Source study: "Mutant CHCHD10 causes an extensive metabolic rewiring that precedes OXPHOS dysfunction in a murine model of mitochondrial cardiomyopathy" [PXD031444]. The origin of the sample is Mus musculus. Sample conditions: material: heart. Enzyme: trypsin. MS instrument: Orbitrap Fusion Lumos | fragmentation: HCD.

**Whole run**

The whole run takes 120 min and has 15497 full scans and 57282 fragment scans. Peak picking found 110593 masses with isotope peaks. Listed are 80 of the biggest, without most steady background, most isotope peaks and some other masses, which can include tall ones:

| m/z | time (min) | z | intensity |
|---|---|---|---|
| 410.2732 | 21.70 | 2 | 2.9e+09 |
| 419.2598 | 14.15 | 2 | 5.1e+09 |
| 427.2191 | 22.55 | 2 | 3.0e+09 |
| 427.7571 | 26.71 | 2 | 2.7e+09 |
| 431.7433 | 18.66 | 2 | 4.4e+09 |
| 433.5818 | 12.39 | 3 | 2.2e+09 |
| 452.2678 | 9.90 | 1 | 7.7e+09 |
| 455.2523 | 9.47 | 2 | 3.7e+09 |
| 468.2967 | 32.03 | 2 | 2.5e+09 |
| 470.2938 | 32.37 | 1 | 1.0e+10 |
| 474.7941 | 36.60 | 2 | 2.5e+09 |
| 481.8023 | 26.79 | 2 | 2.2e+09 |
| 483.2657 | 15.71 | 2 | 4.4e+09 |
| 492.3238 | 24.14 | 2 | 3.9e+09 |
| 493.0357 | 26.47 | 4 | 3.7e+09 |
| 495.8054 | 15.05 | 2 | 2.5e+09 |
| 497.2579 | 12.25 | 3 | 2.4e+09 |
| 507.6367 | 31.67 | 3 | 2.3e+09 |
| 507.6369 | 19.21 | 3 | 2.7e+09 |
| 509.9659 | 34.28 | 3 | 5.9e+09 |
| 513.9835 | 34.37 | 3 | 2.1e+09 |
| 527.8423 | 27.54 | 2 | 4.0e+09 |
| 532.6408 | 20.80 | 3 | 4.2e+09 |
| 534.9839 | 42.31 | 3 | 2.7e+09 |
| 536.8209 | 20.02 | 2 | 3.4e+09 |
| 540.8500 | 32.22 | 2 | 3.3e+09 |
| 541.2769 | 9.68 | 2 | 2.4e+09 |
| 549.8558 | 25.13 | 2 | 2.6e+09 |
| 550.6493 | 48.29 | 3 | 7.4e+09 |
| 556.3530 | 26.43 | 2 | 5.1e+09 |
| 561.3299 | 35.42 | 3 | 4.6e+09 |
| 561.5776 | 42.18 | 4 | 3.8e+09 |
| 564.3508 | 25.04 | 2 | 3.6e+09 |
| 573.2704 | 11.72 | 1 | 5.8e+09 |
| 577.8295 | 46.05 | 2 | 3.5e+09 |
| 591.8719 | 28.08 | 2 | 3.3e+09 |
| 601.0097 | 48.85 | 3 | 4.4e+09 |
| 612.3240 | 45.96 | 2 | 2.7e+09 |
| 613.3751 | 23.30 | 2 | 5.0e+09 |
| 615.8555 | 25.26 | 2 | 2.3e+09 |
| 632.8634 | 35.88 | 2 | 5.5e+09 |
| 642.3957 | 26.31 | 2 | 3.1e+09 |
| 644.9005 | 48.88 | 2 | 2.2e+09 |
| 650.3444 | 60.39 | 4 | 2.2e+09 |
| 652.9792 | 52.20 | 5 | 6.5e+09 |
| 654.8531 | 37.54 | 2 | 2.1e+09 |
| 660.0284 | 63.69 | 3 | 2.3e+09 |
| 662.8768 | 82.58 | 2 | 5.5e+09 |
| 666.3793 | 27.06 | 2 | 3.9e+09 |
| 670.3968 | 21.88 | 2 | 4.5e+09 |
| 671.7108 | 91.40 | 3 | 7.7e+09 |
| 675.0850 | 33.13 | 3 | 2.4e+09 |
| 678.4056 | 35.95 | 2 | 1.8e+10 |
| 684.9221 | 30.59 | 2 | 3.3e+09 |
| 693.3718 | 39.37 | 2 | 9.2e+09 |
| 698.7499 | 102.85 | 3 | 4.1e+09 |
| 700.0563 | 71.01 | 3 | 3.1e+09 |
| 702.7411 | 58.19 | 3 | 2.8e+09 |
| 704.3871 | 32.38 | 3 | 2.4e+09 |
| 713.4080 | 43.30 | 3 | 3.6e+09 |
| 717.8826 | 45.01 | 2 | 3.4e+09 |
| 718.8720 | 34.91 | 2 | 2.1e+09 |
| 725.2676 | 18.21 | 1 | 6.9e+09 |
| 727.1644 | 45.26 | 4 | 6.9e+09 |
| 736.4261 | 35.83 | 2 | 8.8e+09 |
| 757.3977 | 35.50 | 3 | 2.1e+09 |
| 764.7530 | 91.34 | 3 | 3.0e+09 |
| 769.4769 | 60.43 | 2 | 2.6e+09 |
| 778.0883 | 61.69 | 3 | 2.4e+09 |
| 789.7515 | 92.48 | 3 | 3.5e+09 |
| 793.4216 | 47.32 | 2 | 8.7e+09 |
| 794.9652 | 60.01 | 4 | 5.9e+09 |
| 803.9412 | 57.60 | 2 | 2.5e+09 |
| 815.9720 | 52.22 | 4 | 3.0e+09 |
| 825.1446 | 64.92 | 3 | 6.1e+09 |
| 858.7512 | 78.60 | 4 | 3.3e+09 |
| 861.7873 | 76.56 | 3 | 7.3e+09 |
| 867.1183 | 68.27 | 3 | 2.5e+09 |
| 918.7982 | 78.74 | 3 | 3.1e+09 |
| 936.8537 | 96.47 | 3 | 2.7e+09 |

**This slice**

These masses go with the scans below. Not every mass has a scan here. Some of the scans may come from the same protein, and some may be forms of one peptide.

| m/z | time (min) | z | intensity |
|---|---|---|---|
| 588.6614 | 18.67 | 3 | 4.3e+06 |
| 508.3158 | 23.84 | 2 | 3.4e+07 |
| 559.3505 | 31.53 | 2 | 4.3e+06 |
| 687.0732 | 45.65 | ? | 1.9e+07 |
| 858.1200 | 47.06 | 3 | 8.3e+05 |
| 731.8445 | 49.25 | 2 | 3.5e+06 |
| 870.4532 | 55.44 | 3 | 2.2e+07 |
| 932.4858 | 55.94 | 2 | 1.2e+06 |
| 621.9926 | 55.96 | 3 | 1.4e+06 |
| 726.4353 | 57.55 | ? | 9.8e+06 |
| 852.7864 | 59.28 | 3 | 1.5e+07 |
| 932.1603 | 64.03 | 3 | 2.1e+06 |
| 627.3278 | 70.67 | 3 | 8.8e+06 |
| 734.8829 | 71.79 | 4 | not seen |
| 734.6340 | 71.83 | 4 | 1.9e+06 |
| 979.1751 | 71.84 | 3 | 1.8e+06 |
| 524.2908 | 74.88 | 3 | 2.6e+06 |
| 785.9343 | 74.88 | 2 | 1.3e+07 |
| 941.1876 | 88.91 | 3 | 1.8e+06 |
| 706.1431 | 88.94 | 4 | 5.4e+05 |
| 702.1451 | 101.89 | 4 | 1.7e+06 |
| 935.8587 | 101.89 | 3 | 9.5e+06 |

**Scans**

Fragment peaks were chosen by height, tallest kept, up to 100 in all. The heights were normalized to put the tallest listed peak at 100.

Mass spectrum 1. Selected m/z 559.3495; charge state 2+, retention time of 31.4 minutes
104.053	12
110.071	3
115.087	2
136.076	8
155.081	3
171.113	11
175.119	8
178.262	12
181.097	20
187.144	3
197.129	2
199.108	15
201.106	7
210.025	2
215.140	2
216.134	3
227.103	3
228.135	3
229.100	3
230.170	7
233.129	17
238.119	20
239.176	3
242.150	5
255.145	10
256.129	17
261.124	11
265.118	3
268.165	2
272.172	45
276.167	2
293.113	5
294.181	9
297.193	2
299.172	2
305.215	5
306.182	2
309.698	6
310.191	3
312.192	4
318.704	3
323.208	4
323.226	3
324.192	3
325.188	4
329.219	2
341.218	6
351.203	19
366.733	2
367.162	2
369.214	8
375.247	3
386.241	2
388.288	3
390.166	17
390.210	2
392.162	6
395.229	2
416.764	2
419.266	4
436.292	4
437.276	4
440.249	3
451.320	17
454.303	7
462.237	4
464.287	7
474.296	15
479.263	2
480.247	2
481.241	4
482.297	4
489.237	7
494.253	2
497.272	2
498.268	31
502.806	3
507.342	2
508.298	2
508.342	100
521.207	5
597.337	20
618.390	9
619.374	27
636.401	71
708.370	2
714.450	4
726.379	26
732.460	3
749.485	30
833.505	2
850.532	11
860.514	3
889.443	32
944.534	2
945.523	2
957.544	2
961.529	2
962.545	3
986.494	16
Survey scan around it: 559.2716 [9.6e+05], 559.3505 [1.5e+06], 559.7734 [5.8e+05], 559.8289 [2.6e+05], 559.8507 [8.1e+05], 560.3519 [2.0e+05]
Labelled peaks: y1 +K(tmtpro) at 451.320 | y2 +G at 508.342 | y3 +Q at 636.401 | y4 +L at 749.485 | y4++ at 375.247 | y5 +T at 850.532 | y6++ +P at 474.296 | y7++ +G at 502.806 | b2 +LG at 171.113 | b3 +P at 268.165 | b4 +T at 369.214 | b5 +L at 482.297 | y3-H2O at 618.390 | y3-NH3 at 619.374 | y4-NH3 at 732.460 | y4-NH3++ at 366.733 | y5-NH3 at 833.505 | y5-H2O++ at 416.764 | b4-H2O at 351.203 | b5-H2O at 464.287 | a4 at 341.218 | a5 at 454.303 | internal GPT-H2O at 238.119 | internal GPT at 256.129 | internal PTL-H2O at 294.181 | internal LQG at 299.172 | internal PTL at 312.192 | internal PTLQ at 440.249 | internal PTLQG at 497.272 | intact tag at 305.215
Match: LGPTLQGK(tmtpro)
Confidence: 0.99
Protein: Glycogen debranching enzyme (Agl, F8VPN4)

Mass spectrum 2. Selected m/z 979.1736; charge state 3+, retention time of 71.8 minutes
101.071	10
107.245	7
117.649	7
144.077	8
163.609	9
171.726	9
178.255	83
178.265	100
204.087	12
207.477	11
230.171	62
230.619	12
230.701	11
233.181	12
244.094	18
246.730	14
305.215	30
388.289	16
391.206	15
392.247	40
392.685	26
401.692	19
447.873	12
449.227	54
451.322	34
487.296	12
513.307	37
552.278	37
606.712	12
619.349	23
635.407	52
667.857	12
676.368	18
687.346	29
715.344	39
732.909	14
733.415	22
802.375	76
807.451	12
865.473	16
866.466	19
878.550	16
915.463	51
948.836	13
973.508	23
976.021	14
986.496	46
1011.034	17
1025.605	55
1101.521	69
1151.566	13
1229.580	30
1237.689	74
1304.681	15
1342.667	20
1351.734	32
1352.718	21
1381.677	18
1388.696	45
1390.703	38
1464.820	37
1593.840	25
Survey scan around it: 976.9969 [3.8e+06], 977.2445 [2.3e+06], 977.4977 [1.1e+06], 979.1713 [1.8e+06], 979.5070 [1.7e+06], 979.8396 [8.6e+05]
Labelled peaks: y1 +K(tmtpro) at 451.322 | y3 +PS at 635.407 | y5 +SR at 878.550 | y6 +F at 1025.605 | y6++ at 513.307 | y8 +PD at 1237.689 | y8++ at 619.349 | y9 +N at 1351.734 | y9++ at 676.368 | y10 +L at 1464.820 | y10++ at 732.909 | y11 +E at 1593.840 | y15++ at 1011.034 | b1 +(tmtpro)-S at 392.247 | b2 +C(cam) at 552.278 | b3 +Y at 715.344 | b4 +S at 802.375 | b5 +L at 915.463 | b6 +A at 986.496 | b7 +D at 1101.521 | b8 +Q at 1229.580 | b9 +L at 1342.667 | y9-NH3++ at 667.857 | a3 at 687.346 | parent-NH3+++ at 973.508 | internal DQ at 244.094 | internal FSR at 391.206 | immonium Q at 101.071 | intact tag at 305.215 | y10++ 13C at 733.415
Match: (tmtpro)-SC(cam)YSLADQLELNPDFSRPSK(tmtpro)
Confidence: 0.99
Protein: Glycogen debranching enzyme (Agl, F8VPN4)

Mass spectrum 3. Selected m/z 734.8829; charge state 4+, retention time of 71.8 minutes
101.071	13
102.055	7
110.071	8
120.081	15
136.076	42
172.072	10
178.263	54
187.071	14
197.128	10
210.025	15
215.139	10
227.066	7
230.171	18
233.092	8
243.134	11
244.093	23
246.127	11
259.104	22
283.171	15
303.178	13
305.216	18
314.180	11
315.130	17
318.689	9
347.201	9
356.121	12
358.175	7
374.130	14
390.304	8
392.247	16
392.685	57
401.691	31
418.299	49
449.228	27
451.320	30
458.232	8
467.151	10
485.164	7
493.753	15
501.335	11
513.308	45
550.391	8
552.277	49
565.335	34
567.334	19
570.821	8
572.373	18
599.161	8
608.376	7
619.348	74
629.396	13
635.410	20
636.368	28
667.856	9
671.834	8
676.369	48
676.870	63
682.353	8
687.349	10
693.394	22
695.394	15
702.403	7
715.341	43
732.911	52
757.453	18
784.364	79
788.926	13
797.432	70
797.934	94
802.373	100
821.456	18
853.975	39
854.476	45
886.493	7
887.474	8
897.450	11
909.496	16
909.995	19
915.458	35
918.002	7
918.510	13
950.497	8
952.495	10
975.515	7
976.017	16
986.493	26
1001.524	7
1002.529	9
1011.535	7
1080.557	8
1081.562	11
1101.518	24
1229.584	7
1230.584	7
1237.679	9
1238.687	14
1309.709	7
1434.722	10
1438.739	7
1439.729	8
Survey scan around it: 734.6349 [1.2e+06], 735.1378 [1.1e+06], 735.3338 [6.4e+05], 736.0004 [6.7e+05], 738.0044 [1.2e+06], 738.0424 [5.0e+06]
Labelled peaks: y1 +K(tmtpro) at 451.320 | y3 +PS at 635.410 | y6++ +FSR at 513.308 | y7++ +D at 570.821 | y8 +P at 1237.679 | y8++ at 619.348 | y9++ +N at 676.369 | y10++ +L at 732.911 | y11++ +E at 797.432 | y12++ +L at 853.975 | y13++ +Q at 918.002 | y14++ +D at 975.515 | b1 +(tmtpro)-S at 392.247 | b2 +C(cam) at 552.277 | b3 +Y at 715.341 | b4 +S at 802.373 | b5 +L at 915.458 | b6 +A at 986.493 | b7 +D at 1101.518 | b8 +Q at 1229.584 | y9-NH3++ at 667.856 | y11-NH3++ at 788.926 | y13-NH3++ at 909.496 | y15-NH3++ at 1002.529 | b4-H2O at 784.364 | b5-H2O at 897.450 | a3 at 687.349 | internal AD at 187.071 | internal LE-CO at 215.139 | internal LE at 243.134 | internal DQ at 244.093 | internal ADQ at 315.130 | immonium Q at 101.071 | immonium E at 102.055 | immonium F at 120.081 | immonium Y at 136.076 | intact tag at 305.216 | y9++ 13C at 676.870 | y11++ 13C at 797.934 | y12++ 13C at 854.476 | y13-NH3++ 13C at 909.995 | y13++ 13C at 918.510 | y14++ 13C at 976.017 | b8 13C at 1230.584 | y8 13C at 1238.687
Match: (tmtpro)-SC(cam)YSLADQLELNPDFSRPSK(tmtpro) picked at isotope +1
Confidence: 0.90
Protein: Glycogen debranching enzyme (Agl, F8VPN4)

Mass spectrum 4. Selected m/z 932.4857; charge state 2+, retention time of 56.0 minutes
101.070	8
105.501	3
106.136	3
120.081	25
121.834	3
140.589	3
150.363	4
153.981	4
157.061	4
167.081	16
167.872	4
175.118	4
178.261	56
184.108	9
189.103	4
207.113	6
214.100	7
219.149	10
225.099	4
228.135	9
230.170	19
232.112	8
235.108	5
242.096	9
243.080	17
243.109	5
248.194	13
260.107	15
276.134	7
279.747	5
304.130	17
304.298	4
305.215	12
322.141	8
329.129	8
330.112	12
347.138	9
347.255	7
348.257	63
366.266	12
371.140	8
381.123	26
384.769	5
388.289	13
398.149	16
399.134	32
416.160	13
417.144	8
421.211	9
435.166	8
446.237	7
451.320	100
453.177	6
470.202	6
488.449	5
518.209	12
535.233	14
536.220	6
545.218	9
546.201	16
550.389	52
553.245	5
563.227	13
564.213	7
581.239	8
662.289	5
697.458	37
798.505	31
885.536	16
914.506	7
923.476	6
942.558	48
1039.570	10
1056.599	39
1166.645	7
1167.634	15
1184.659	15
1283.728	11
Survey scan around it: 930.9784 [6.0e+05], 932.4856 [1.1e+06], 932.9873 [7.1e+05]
Labelled peaks: y1 +K(tmtpro) at 451.320 | y2 +V at 550.389 | y3 +F at 697.458 | y4 +T at 798.505 | y5 +S at 885.536 | y6 +G at 942.558 | y7 +N at 1056.599 | y8 +Q at 1184.659 | y9 +V at 1283.728 | b2 +QM at 260.107 | b3 +S at 347.138 | b5 +SF at 581.239 | y7-NH3 at 1039.570 | y8-H2O at 1166.645 | y8-NH3 at 1167.634 | b2-H2O at 242.096 | b2-NH3 at 243.080 | b3-H2O at 329.129 | b3-NH3 at 330.112 | b4-H2O at 416.160 | b4-NH3 at 417.144 | b5-H2O at 563.227 | b5-NH3 at 564.213 | a1 at 101.070 | a2 at 232.112 | a5 at 553.245 | parent-H2O++ at 923.476 | internal SF-CO at 207.113 | internal VQ at 228.135 | internal SF at 235.108 | internal QN at 243.109 | internal SSF-H2O at 304.130 | internal SSF at 322.141 | internal SSFV at 421.211 | internal MSSF at 453.177 | immonium F at 120.081 | intact tag at 305.215
Match: QMSSFVQNGSTFVK(tmtpro)
Confidence: 0.99
Protein: Glycogen debranching enzyme (Agl, F8VPN4)

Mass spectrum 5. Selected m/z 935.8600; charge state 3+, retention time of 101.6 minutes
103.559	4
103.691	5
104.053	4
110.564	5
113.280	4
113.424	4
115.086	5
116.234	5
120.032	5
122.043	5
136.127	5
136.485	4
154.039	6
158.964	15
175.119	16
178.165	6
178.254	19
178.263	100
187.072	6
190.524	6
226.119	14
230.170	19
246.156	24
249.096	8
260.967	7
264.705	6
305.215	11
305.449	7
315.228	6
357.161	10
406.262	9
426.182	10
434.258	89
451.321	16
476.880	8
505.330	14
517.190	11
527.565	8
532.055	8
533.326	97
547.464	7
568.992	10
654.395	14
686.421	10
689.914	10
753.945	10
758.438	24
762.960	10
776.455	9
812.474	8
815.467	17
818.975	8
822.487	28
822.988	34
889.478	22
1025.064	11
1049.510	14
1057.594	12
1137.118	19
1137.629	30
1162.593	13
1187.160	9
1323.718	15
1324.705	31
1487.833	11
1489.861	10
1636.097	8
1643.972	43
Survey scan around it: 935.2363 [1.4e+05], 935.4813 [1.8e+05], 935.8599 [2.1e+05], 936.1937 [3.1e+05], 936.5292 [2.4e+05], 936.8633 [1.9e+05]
Labelled peaks: y1 +R at 175.119 | y2 +A at 246.156 | y6 at 686.421 | y7 +E at 815.467 | y9 +IE at 1057.594 | y12 +PGK(tmtpro) at 1643.972 | y12++ at 822.487 | y17++ at 1137.118 | b1 +(tmtpro)-E at 434.258 | b2 +V at 533.326 | b4 +PQ at 758.438 | b5 +M at 889.478 | b6 +C(cam) at 1049.510 | b7 +I at 1162.593 | a1 at 406.262 | a2 at 505.330 | internal PQ at 226.119 | internal PQM at 357.161 | internal PQMC(cam) at 517.190 | immonium M at 104.053 | intact tag at 305.215 | y12++ 13C at 822.988 | y17++ 13C at 1137.629
Match: (tmtpro)-EVPQMC(cam)IPGK(tmtpro)IEEVVLEAR
Confidence: 0.99
Protein: Glycogen debranching enzyme (Agl, F8VPN4)

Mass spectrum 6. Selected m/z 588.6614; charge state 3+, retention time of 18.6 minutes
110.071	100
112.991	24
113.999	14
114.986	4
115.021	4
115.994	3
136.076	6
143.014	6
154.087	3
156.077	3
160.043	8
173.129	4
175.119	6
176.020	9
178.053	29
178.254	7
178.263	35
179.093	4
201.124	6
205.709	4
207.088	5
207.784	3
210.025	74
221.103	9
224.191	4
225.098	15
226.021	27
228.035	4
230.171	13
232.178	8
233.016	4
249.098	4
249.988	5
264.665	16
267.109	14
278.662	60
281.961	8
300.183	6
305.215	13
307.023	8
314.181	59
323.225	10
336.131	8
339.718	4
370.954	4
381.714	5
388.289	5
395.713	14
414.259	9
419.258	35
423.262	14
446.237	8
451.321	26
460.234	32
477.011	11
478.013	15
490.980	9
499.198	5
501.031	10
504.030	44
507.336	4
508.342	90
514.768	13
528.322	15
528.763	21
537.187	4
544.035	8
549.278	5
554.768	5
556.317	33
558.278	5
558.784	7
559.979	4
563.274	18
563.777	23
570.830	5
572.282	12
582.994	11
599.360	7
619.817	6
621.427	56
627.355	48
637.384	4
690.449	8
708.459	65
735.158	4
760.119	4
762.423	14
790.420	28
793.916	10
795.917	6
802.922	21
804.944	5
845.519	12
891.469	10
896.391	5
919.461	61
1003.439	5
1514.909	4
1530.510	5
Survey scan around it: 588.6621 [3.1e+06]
Labelled peaks: y1 +K(tmtpro) at 451.321 | y2 +G at 508.342 | y3 +L at 621.427 | y4 +S at 708.459 | y5 +H at 845.519 | y5++ at 423.262 | b1 +(tmtpro)-N at 419.258 | b2 +H at 556.317 | b2++ at 278.662 | b3 +A at 627.355 | b3++ at 314.181 | b4 +Y at 790.420 | b4++ at 395.713 | b5 +E at 919.461 | b5++ at 460.234 | b6++ +H at 528.763 | b7++ +S at 572.282 | y4-H2O at 690.449 | y5-H2O++ at 414.259 | b7-H2O++ at 563.274 | b8-H2O++ at 619.817 | a2 at 528.322 | a3 at 599.360 | a4 at 762.423 | a5 at 891.469 | internal SL-CO at 173.129 | internal SL at 201.124 | internal HS-H2O at 207.088 | internal HS at 225.098 | internal EH-H2O at 249.098 | internal EH at 267.109 | immonium H at 110.071 | immonium Y at 136.076 | intact tag at 305.215 | b7-H2O++ 13C at 563.777
Match: (tmtpro)-NHAYEHSLGK(tmtpro)
Confidence: 0.99
Protein: Perilipin-3 (Plin3, Q9DBG5)

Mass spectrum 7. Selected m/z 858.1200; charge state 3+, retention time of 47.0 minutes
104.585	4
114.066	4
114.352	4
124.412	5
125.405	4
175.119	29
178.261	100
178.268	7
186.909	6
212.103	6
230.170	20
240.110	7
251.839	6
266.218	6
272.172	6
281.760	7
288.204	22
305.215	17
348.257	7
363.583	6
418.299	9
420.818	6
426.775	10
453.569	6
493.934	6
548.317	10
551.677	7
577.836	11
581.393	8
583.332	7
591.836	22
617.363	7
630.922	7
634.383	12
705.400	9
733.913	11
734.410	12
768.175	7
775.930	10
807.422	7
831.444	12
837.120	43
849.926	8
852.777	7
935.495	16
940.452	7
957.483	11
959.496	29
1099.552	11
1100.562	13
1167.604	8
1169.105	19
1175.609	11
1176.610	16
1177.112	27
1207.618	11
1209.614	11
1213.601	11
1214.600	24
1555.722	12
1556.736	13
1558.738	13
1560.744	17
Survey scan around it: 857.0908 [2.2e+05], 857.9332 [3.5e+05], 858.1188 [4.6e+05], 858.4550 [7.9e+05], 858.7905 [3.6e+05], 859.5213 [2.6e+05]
Labelled peaks: y1 +R at 175.119 | y2 +L at 288.204 | y5 +TVE at 617.363 | y8 +PNM at 959.496 | b2++ +(tmtpro)-K(tmtpro)D at 426.775 | b4++ +EN at 548.317 | b5++ +S at 591.836 | b7++ +IN at 705.400 | b8++ +G at 733.913 | b9++ +M(ox) at 807.422 | y10-CH4SO at 1099.552 | y11-CH4SO at 1213.601 | intact tag at 305.215 | b8++ 13C at 734.410 | y10-CH4SO 13C at 1100.562
Match: (tmtpro)-K(tmtpro)DENSINGM(ox)PNMTVELR
Confidence: 0.98
Protein: Glycogen debranching enzyme (Agl, F8VPN4)

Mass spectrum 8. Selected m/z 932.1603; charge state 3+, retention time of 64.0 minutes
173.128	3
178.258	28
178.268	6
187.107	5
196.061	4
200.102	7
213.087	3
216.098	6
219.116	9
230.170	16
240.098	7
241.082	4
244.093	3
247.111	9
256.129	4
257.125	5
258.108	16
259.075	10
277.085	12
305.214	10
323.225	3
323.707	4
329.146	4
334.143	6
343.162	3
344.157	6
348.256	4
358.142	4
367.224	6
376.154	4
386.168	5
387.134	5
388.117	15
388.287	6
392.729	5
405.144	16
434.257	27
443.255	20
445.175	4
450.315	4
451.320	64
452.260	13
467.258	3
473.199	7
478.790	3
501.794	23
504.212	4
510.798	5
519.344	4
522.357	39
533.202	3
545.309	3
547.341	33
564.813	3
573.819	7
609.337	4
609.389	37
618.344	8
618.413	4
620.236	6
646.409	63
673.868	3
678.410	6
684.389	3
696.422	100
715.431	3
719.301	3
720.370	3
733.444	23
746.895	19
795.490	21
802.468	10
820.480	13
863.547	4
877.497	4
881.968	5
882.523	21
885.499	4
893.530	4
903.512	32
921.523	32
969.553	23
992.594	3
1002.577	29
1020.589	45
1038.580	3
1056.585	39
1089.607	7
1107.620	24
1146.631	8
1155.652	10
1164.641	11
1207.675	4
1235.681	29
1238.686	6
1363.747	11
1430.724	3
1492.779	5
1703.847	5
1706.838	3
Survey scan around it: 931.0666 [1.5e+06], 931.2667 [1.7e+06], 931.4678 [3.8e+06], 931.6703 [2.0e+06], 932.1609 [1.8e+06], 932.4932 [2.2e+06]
Labelled peaks: y1 +K(tmtpro) at 451.320 | y2 +A at 522.357 | y3 +S at 609.389 | y4 +S at 696.422 | y5 +V at 795.490 | y6 +S at 882.523 | y7 +S at 969.553 | y8 +S at 1056.585 | y9 +V at 1155.652 | b1 +(tmtpro)-E at 434.257 | b2 +L at 547.341 | b3 +V at 646.409 | b4 +S at 733.444 | b5 +S at 820.480 | b6 +T at 921.523 | b7 +V at 1020.589 | b8 +S at 1107.620 | b9 +G at 1164.641 | b10 +A at 1235.681 | b11 +Q at 1363.747 | b12 +E at 1492.779 | y4-H2O at 678.410 | y8-H2O at 1038.580 | y10-CH4SO at 1238.686 | b4-H2O at 715.431 | b5-H2O at 802.468 | b6-H2O at 903.512 | b7-H2O at 1002.577 | b8-H2O at 1089.607 | b9-H2O at 1146.631 | a2 at 519.344 | a3 at 618.413 | a6 at 893.530 | a7 at 992.594 | internal VS at 187.107 | internal AQ at 200.102 | internal SGA at 216.098 | internal M(ox)V-CO at 219.116 | internal QE-H2O at 240.098 | internal M(ox)V at 247.111 | internal GAQ at 257.125 | internal QE at 258.108 | internal EM(ox)-H2O at 259.075 | internal EM(ox) at 277.085 | internal AQE at 329.146 | internal M(ox)VS at 334.143 | internal SGAQ at 344.157 | internal EM(ox)V-H2O at 358.142 | internal EM(ox)V at 376.154 | internal GAQE at 386.168 | internal QEM(ox)-H2O at 387.134 | internal QEM(ox) at 405.144 | internal QEM(ox)V at 504.212 | intact tag at 305.214
Match: (tmtpro)-ELVSSTVSGAQEM(ox)VSSSVSSAK(tmtpro)
Confidence: 0.99
Protein: Perilipin-3 (Plin3, Q9DBG5)

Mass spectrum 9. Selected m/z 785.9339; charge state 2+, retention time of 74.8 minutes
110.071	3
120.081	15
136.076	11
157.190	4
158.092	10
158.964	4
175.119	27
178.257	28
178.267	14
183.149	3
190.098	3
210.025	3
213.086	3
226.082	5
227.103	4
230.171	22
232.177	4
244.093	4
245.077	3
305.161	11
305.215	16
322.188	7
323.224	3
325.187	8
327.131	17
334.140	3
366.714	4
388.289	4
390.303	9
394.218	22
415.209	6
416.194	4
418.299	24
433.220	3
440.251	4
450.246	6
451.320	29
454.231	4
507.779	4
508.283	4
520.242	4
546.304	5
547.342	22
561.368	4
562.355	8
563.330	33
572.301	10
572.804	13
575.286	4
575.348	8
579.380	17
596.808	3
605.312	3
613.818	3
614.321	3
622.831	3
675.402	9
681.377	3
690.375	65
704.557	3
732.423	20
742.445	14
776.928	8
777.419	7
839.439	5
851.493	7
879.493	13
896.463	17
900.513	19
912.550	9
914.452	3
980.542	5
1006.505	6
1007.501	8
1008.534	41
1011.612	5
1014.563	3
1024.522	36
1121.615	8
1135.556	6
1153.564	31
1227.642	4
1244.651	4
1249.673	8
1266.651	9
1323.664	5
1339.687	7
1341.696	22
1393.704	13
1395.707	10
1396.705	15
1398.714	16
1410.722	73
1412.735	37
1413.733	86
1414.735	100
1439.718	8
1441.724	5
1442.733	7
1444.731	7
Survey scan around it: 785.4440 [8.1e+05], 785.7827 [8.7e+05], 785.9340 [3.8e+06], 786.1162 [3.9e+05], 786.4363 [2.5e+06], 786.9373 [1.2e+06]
Labelled peaks: y1 +R at 175.119 | y2 +F at 322.188 | y3 +Q at 450.246 | y4 +L at 563.330 | y6 +FE at 839.439 | y7 +G at 896.463 | y8 +Q at 1024.522 | y9 +E at 1153.564 | b1 +(tmtpro)-L at 418.299 | b2 +E at 547.342 | b3 +Q at 675.402 | b4 +G at 732.423 | b5 +F at 879.493 | b6 +E at 1008.534 | b7 +L at 1121.615 | b8 +Q at 1249.673 | y1-NH3 at 158.092 | y2-NH3 at 305.161 | y3-NH3 at 433.220 | y4-NH3 at 546.304 | y8-H2O at 1006.505 | y8-NH3 at 1007.501 | y9-H2O at 1135.556 | a1 at 390.303 | a5 at 851.493 | a6 at 980.542 | parent-H2O++ at 776.928 | parent-NH3++ at 777.419 | internal GFE at 334.140 | immonium F at 120.081 | intact tag at 305.215
Match: (tmtpro)-LEQGFELQFR
Confidence: 0.99
Protein: Glycogen debranching enzyme (Agl, F8VPN4)

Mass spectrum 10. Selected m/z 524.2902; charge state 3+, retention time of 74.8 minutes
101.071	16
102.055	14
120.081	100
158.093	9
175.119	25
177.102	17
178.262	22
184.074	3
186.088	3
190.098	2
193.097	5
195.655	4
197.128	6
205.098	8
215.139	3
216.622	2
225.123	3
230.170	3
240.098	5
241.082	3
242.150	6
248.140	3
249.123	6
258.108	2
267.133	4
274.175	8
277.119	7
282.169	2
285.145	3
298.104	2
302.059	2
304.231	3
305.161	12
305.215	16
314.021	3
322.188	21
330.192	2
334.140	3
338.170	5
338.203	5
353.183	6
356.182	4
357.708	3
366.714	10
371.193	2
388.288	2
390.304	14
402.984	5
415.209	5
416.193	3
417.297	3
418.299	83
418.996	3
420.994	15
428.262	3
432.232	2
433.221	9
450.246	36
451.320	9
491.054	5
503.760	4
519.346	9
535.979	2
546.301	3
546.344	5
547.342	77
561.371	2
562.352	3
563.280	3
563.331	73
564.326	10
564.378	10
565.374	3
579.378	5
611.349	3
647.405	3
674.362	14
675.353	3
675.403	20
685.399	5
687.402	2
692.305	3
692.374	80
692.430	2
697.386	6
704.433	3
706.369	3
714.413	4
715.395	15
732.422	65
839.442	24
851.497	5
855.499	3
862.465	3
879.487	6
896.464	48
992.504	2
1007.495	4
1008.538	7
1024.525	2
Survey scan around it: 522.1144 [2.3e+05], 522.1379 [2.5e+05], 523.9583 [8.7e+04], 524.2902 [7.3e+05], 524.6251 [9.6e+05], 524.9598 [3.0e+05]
The same neutral mass as scan 9, at another charge and at about the same time. The peaks in common include scan 9's b6, y1, y2, y3, y4, y6, y7 and y8.
Labelled peaks: y1 +R at 175.119 | y2 +F at 322.188 | y3 +Q at 450.246 | y4 +L at 563.331 | y4++ at 282.169 | y5 +E at 692.374 | y6 +F at 839.442 | y7 +G at 896.464 | y8 +Q at 1024.525 | b1 +(tmtpro)-L at 418.299 | b2 +E at 547.342 | b3 +Q at 675.403 | b4 +G at 732.422 | b5 +F at 879.487 | b6 +E at 1008.538 | y1-NH3 at 158.093 | y2-NH3 at 305.161 | y3-NH3 at 433.221 | y4-NH3 at 546.301 | y5-H2O at 674.362 | y5-NH3 at 675.353 | y8-NH3 at 1007.495 | y8-H2O++ at 503.760 | b4-H2O at 714.413 | b4-NH3 at 715.395 | b5-NH3 at 862.465 | a1 at 390.304 | a2 at 519.346 | a3 at 647.405 | a4 at 704.433 | a5 at 851.497 | internal GF-CO at 177.102 | internal QG at 186.088 | internal GF at 205.098 | internal EQ-H2O at 240.098 | internal LQ at 242.150 | internal FE-CO at 249.123 | internal EQ at 258.108 | internal FE at 277.119 | internal GFE at 334.140 | internal ELQ-H2O at 353.183 | internal ELQ at 371.193 | immonium Q at 101.071 | immonium E at 102.055 | immonium F at 120.081 | intact tag at 305.215
Match: (tmtpro)-LEQGFELQFR
Confidence: 0.99
Protein: Glycogen debranching enzyme (Agl, F8VPN4)

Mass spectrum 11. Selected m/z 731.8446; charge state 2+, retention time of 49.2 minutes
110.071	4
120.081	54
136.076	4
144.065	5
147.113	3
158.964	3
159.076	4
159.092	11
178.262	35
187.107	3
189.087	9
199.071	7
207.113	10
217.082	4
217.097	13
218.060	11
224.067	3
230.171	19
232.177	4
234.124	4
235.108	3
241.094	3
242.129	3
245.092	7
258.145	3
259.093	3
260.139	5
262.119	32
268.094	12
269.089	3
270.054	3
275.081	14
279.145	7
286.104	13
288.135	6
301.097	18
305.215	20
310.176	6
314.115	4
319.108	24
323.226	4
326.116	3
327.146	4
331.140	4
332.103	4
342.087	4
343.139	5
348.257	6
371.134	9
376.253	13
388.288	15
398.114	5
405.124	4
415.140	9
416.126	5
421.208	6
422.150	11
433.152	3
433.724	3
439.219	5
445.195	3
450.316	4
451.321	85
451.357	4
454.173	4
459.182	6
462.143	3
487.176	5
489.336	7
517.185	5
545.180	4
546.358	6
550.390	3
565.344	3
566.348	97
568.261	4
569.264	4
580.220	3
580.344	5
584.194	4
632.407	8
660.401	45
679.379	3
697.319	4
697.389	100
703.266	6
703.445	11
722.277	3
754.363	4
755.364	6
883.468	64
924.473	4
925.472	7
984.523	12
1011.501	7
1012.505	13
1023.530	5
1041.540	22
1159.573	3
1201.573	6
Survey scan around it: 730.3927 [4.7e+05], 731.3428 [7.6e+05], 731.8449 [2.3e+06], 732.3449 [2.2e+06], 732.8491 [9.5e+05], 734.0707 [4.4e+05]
Labelled peaks: y1 +K(tmtpro) at 451.321 | y2 +D at 566.348 | y3 +M at 697.389 | y4 +W at 883.468 | y5 +T at 984.523 | y6 +G at 1041.540 | y7 +C(cam) at 1201.573 | b2 +FN at 262.119 | b3 +C(cam) at 422.150 | b5 +GT at 580.220 | y3-H2O at 679.379 | y4-NH3++ at 433.724 | y6-H2O at 1023.530 | b2-NH3 at 245.092 | b3-NH3 at 405.124 | b4-NH3 at 462.143 | a2 at 234.124 | internal GT at 159.076 | internal C(cam)G at 218.060 | internal TW-CO at 260.139 | internal NC(cam) at 275.081 | internal TW at 288.135 | internal C(cam)GT-H2O at 301.097 | internal C(cam)GT at 319.108 | internal NC(cam)G at 332.103 | internal WMD at 433.152 | immonium F at 120.081 | immonium W at 159.092 | intact tag at 305.215
Match: FNC(cam)GTWMDK(tmtpro)
Confidence: 0.99
Protein: Glycogen debranching enzyme (Agl, F8VPN4)

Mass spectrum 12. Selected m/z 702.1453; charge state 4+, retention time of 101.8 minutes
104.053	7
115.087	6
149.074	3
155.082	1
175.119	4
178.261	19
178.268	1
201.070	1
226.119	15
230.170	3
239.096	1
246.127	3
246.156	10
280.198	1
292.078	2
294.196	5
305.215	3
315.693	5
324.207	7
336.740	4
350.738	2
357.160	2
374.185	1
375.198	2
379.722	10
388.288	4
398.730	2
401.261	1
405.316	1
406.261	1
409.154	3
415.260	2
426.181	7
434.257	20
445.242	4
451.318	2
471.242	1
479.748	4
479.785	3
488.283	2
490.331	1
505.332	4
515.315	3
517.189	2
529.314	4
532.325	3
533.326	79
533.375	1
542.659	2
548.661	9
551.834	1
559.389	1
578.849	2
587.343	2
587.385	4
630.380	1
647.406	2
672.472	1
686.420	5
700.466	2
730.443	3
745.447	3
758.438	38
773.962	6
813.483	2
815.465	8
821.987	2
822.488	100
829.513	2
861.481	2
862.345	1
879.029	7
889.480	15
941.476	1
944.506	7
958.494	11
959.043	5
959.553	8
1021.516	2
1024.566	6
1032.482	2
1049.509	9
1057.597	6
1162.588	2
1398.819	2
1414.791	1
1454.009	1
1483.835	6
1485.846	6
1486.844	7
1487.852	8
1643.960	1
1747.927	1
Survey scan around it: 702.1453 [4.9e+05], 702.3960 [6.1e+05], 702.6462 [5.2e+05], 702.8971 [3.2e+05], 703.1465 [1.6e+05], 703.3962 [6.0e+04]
Same neutral mass as scan 5, in a different charge state and at about the same time. Recurring here: that scan's b7, y1, y2, y6, y7, y9, y12 and y12++.
Labelled peaks: y1 +R at 175.119 | y2 +A at 246.156 | y3 +E at 375.198 | y4 +L at 488.283 | y6 +VV at 686.420 | y7 +E at 815.465 | y8 +E at 944.506 | y9 +I at 1057.597 | y10++ +K(tmtpro) at 745.447 | y11++ +G at 773.962 | y12 +P at 1643.960 | y12++ at 822.488 | y12+++ at 548.661 | y13++ +I at 879.029 | y14++ +C(cam) at 959.043 | y15++ +M at 1024.566 | b1 +(tmtpro)-E at 434.257 | b2 +V at 533.326 | b3 +P at 630.380 | b4 +Q at 758.438 | b5 +M at 889.480 | b6 +C(cam) at 1049.509 | b7 +I at 1162.588 | y12-H2O++ at 813.483 | b2-H2O at 515.315 | b6-NH3 at 1032.482 | a1 at 406.261 | a2 at 505.332 | a4 at 730.443 | a5 at 861.481 | a6 at 1021.516 | internal PG at 155.082 | internal PQ at 226.119 | internal MC(cam) at 292.078 | internal PQM at 357.160 | internal GK(tmtpro) at 490.331 | internal PQMC(cam) at 517.189 | internal PGK(tmtpro) at 587.385 | internal IPGK(tmtpro) at 700.466 | internal PGK(tmtpro)IE at 829.513 | immonium M at 104.053 | intact tag at 305.215 | y14++ 13C at 959.553
Match: (tmtpro)-EVPQMC(cam)IPGK(tmtpro)IEEVVLEAR
Confidence: 0.99
Protein: Glycogen debranching enzyme (Agl, F8VPN4)

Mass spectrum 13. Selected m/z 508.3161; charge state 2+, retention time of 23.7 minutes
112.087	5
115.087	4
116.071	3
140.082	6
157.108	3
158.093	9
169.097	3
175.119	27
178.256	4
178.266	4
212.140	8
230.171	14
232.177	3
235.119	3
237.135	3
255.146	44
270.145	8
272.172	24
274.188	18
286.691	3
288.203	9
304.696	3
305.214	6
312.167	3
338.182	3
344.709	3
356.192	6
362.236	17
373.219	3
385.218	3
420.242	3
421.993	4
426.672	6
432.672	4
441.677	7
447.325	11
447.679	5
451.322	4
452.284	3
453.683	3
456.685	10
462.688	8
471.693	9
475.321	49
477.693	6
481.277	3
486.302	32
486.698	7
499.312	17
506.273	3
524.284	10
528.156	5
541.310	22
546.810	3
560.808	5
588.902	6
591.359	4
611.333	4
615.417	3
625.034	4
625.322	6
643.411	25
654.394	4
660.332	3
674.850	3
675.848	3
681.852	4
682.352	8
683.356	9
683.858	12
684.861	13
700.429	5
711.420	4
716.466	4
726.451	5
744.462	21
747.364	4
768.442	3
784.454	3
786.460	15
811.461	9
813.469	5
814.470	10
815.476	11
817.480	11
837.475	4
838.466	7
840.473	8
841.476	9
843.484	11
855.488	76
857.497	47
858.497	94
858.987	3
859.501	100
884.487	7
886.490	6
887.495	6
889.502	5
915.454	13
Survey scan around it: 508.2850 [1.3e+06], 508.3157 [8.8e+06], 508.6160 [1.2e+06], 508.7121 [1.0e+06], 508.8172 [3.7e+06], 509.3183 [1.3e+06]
Labelled peaks: y1 +R at 175.119 | y2 +P at 272.172 | y3 +T at 373.219 | y5 +PA at 541.310 | y6 +I at 654.394 | b1 +(tmtpro)-G at 362.236 | b2 +I at 475.321 | b4 +PA at 643.411 | b5 +T at 744.462 | y1-H2O at 157.108 | y1-NH3 at 158.093 | y2-NH3 at 255.146 | y3-NH3 at 356.192 | y5-NH3 at 524.284 | b5-H2O at 726.451 | a2 at 447.325 | a4 at 615.417 | a5 at 716.466 | parent-H2O++ at 499.312 | internal PAT at 270.145 | immonium R-NH3 at 112.087 | intact tag at 305.214
Match: (tmtpro)-GIPATPR
Confidence: 0.95
Protein: Glycogen debranching enzyme (Agl, F8VPN4)

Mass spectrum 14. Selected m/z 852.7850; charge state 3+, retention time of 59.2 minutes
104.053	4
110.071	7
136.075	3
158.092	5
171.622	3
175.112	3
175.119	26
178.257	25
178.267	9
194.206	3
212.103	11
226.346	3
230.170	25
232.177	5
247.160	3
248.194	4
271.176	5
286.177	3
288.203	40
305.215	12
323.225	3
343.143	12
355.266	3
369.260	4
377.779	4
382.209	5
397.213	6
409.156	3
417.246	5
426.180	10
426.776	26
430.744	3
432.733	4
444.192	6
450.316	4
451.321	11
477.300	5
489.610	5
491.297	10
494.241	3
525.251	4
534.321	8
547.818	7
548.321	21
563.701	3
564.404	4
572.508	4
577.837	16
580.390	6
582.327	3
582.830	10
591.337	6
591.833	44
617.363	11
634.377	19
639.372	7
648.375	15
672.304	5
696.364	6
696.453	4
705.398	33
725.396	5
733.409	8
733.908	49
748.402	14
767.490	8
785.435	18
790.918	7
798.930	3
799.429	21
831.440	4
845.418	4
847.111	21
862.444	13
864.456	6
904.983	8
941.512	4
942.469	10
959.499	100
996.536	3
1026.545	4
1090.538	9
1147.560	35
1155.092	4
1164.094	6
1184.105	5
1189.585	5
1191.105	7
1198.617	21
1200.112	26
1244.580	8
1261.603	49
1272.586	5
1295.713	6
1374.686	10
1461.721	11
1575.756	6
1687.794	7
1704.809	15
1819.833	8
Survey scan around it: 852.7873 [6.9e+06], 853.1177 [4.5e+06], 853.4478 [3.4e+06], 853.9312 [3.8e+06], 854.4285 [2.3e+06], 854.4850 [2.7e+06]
Compared with scan 7, the neutral mass is about 16.01 Da lighter. Shared peaks include that scan's b4++, b5++, b7++, b8++, y1, y2, y5 and y8. Moved by the same mass, divided by the ion's charge: scan 7's b9++ to 799.429.
Labelled peaks: y1 +R at 175.119 | y2 +L at 288.203 | y3 +E at 417.246 | y5 +TV at 617.363 | y6 +M at 748.402 | y7 +N at 862.444 | y8 +P at 959.499 | y9 +M at 1090.538 | y10 +G at 1147.560 | y11 +N at 1261.603 | y12 +I at 1374.686 | y13 +S at 1461.721 | y14 +N at 1575.756 | y15 +E at 1704.809 | y16 +D at 1819.833 | b1++ +(tmtpro)-K(tmtpro) at 369.260 | b2++ +D at 426.776 | b3++ +E at 491.297 | b4++ +N at 548.321 | b5++ +S at 591.833 | b6++ +I at 648.375 | b7++ +N at 705.398 | b8++ +G at 733.908 | b9++ +M at 799.429 | b11++ +PN at 904.983 | y1-NH3 at 158.092 | y2-NH3 at 271.176 | y7-NH3 at 845.418 | y8-NH3 at 942.469 | y11-NH3 at 1244.580 | b5-H2O++ at 582.830 | b6-H2O++ at 639.372 | b8-NH3++ at 725.396 | b9-NH3++ at 790.918 | parent-NH3+++ at 847.111 | internal PN at 212.103 | internal MPN at 343.143 | internal PNMT at 444.192 | internal PNMTVE at 672.304 | immonium M at 104.053 | intact tag at 305.215
Match: (tmtpro)-K(tmtpro)DENSINGMPNMTVELR
Confidence: 0.99
Protein: Glycogen debranching enzyme (Agl, F8VPN4)

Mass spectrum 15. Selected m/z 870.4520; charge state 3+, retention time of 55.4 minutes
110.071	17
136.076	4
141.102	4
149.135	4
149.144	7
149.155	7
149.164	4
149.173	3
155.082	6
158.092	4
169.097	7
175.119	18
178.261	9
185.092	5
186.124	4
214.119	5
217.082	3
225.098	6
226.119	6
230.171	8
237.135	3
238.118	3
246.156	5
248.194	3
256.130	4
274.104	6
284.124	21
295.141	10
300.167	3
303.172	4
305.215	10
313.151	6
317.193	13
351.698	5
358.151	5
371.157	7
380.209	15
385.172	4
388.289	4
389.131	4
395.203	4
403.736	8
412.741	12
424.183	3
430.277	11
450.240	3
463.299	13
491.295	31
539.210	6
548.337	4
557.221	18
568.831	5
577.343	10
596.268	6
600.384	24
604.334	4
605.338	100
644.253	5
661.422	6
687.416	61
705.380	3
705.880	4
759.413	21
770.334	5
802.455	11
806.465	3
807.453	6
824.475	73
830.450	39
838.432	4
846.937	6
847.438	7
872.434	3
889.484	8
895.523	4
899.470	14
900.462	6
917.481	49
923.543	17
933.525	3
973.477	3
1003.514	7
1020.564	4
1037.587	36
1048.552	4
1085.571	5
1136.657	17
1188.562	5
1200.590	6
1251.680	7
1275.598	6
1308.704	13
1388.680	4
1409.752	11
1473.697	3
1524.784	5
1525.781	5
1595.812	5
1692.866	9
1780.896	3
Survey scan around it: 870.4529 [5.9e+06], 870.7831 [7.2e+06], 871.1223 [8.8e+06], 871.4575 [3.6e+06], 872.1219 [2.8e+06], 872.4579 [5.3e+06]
Labelled peaks: y1 +R at 175.119 | y2 +A at 246.156 | y3 +A at 317.193 | y4 +I at 430.277 | y6 +GI at 600.384 | y7 +S at 687.416 | y8 +H at 824.475 | y8++ at 412.741 | y9 +V at 923.543 | y10 +N at 1037.587 | y11 +V at 1136.657 | y11++ at 568.831 | y12 +D at 1251.680 | y13 +G at 1308.704 | y14 +T at 1409.752 | y14++ at 705.380 | y15 +D at 1524.784 | y16 +A at 1595.812 | y17 +P at 1692.866 | y17++ at 846.937 | b1 +(tmtpro)-W at 491.295 | b2 +N at 605.338 | b4 +PG at 759.413 | b5 +A at 830.450 | b6 +S at 917.481 | b8 +PA at 1085.571 | b9 +D at 1200.590 | b12 +TGD at 1473.697 | y1-NH3 at 158.092 | y3-NH3 at 300.167 | y8-H2O at 806.465 | y8-NH3 at 807.453 | y8-H2O++ at 403.736 | y10-NH3 at 1020.564 | y17-NH3++ at 838.432 | b6-H2O at 899.470 | b6-NH3 at 900.462 | a1 at 463.299 | a2 at 577.343 | a5 at 802.455 | a6 at 889.484 | internal PA-CO at 141.102 | internal PG at 155.082 | internal PA at 169.097 | internal SP at 185.092 | internal VN-CO at 186.124 | internal VN at 214.119 | internal DT at 217.082 | internal HS at 225.098 | internal PGA at 226.119 | internal VH at 237.135 | internal ASP-H2O at 238.118 | internal ASP at 256.130 | internal DTG at 274.104 | internal PAD at 284.124 | internal PGAS at 313.151 | internal SPAD at 371.157 | internal PADT at 385.172 | internal DTGD at 389.131 | internal HSGI at 395.203 | internal PADTGD at 557.221 | immonium H at 110.071 | intact tag at 305.215 | y14++ 13C at 705.880 | y17++ 13C at 847.438 | y15 13C at 1525.781
Match: (tmtpro)-WNPGASPADTGDVNVHSGIIAAR
Confidence: 0.99
Protein: Glycogen debranching enzyme (Agl, F8VPN4)

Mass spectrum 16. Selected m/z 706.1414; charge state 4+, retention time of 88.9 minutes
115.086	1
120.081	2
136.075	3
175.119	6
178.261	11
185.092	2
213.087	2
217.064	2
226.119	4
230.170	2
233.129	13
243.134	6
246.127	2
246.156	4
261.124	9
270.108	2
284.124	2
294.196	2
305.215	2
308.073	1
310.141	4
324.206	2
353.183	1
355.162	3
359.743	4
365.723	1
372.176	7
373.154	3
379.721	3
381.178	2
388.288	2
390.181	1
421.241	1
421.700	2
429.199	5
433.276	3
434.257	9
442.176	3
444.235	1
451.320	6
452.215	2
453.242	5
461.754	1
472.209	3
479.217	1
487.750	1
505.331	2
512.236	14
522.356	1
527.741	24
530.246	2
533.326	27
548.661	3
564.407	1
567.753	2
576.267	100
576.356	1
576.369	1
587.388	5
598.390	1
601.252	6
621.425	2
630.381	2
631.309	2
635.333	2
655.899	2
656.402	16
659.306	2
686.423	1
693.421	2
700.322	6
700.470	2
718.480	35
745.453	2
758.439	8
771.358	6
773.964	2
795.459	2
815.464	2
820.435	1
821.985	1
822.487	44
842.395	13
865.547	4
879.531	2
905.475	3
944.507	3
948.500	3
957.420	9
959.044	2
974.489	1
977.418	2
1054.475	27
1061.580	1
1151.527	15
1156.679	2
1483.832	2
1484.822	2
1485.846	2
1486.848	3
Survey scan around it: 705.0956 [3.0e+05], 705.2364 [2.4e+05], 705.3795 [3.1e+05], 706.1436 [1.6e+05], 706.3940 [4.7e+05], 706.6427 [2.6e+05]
Compared with scan 5, the neutral mass is about 15.98 Da heavier. Recurring here: that scan's b1, b2, b4, y1, y2, y6, y7 and y12++. Moved by the same mass: that scan's b5 to 905.475.
Labelled peaks: y1 +R at 175.119 | y2 +A at 246.156 | y6 at 686.423 | y7 +E at 815.464 | y8 +E at 944.507 | y10++ +K(tmtpro)I at 745.453 | y11++ +G at 773.964 | y12++ +P at 822.487 | y12+++ at 548.661 | y14++ +C(cam)I at 959.044 | b1 +(tmtpro)-E at 434.257 | b2 +V at 533.326 | b3 +P at 630.381 | b4 +Q at 758.439 | b5 +M(ox) at 905.475 | a2 at 505.331 | internal IEE at 372.176 | internal PQM(ox) at 373.154 | internal PGK(tmtpro) at 587.388 | internal IPGK(tmtpro) at 700.470 | intact tag at 305.215
Match: (tmtpro)-EVPQM(ox)C(cam)IPGK(tmtpro)IEEVVLEAR
Confidence: 0.99
Protein: Glycogen debranching enzyme (Agl, F8VPN4)

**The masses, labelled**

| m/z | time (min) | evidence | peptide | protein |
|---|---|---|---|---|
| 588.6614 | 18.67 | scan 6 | (tmtpro)-NHAYEHSLGK(tmtpro) | Plin3 |
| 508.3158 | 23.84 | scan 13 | (tmtpro)-GIPATPR | Agl |
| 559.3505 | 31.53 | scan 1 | LGPTLQGK(tmtpro) | Agl |
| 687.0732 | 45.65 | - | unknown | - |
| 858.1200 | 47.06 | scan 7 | (tmtpro)-K(tmtpro)DENSINGM(ox)PNMTVELR | Agl |
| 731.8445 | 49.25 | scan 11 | FNC(cam)GTWMDK(tmtpro) | Agl |
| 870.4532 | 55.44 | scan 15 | (tmtpro)-WNPGASPADTGDVNVHSGIIAAR | Agl |
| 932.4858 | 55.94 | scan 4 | QMSSFVQNGSTFVK(tmtpro) | Agl |
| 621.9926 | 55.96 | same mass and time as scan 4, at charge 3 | QMSSFVQNGSTFVK(tmtpro) | Agl |
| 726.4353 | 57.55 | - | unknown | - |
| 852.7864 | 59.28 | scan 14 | (tmtpro)-K(tmtpro)DENSINGMPNMTVELR | Agl |
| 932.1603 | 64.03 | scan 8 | (tmtpro)-ELVSSTVSGAQEM(ox)VSSSVSSAK(tmtpro) | Plin3 |
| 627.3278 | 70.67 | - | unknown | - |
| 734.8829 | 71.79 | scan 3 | (tmtpro)-SC(cam)YSLADQLELNPDFSRPSK(tmtpro) picked at isotope +1 | Agl |
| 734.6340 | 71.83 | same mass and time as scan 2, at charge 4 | (tmtpro)-SC(cam)YSLADQLELNPDFSRPSK(tmtpro) | Agl |
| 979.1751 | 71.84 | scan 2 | (tmtpro)-SC(cam)YSLADQLELNPDFSRPSK(tmtpro) | Agl |
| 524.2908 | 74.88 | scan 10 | (tmtpro)-LEQGFELQFR | Agl |
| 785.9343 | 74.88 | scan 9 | (tmtpro)-LEQGFELQFR | Agl |
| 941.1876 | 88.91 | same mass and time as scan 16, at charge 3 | (tmtpro)-EVPQM(ox)C(cam)IPGK(tmtpro)IEEVVLEAR | Agl |
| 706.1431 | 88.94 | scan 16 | (tmtpro)-EVPQM(ox)C(cam)IPGK(tmtpro)IEEVVLEAR | Agl |
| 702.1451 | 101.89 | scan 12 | (tmtpro)-EVPQMC(cam)IPGK(tmtpro)IEEVVLEAR | Agl |
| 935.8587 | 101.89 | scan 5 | (tmtpro)-EVPQMC(cam)IPGK(tmtpro)IEEVVLEAR | Agl |

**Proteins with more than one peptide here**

- Scans 1, 2, 3, 4, 5, 7, 9, 10, 11, 12, 13, 14, 15 and 16: 9 peptides of Glycogen debranching enzyme (Agl, F8VPN4). These scans cover residues 25-42, 171-190, 680-702, 762-780, 791-807, 1025-1038, 1254-1262 and 1273-1279 of its 1532 residues.
- Scans 6 and 8: 2 peptides of Perilipin-3 (Plin3, Q9DBG5). These scans cover residues 123-144 and 252-261 of its 437 residues.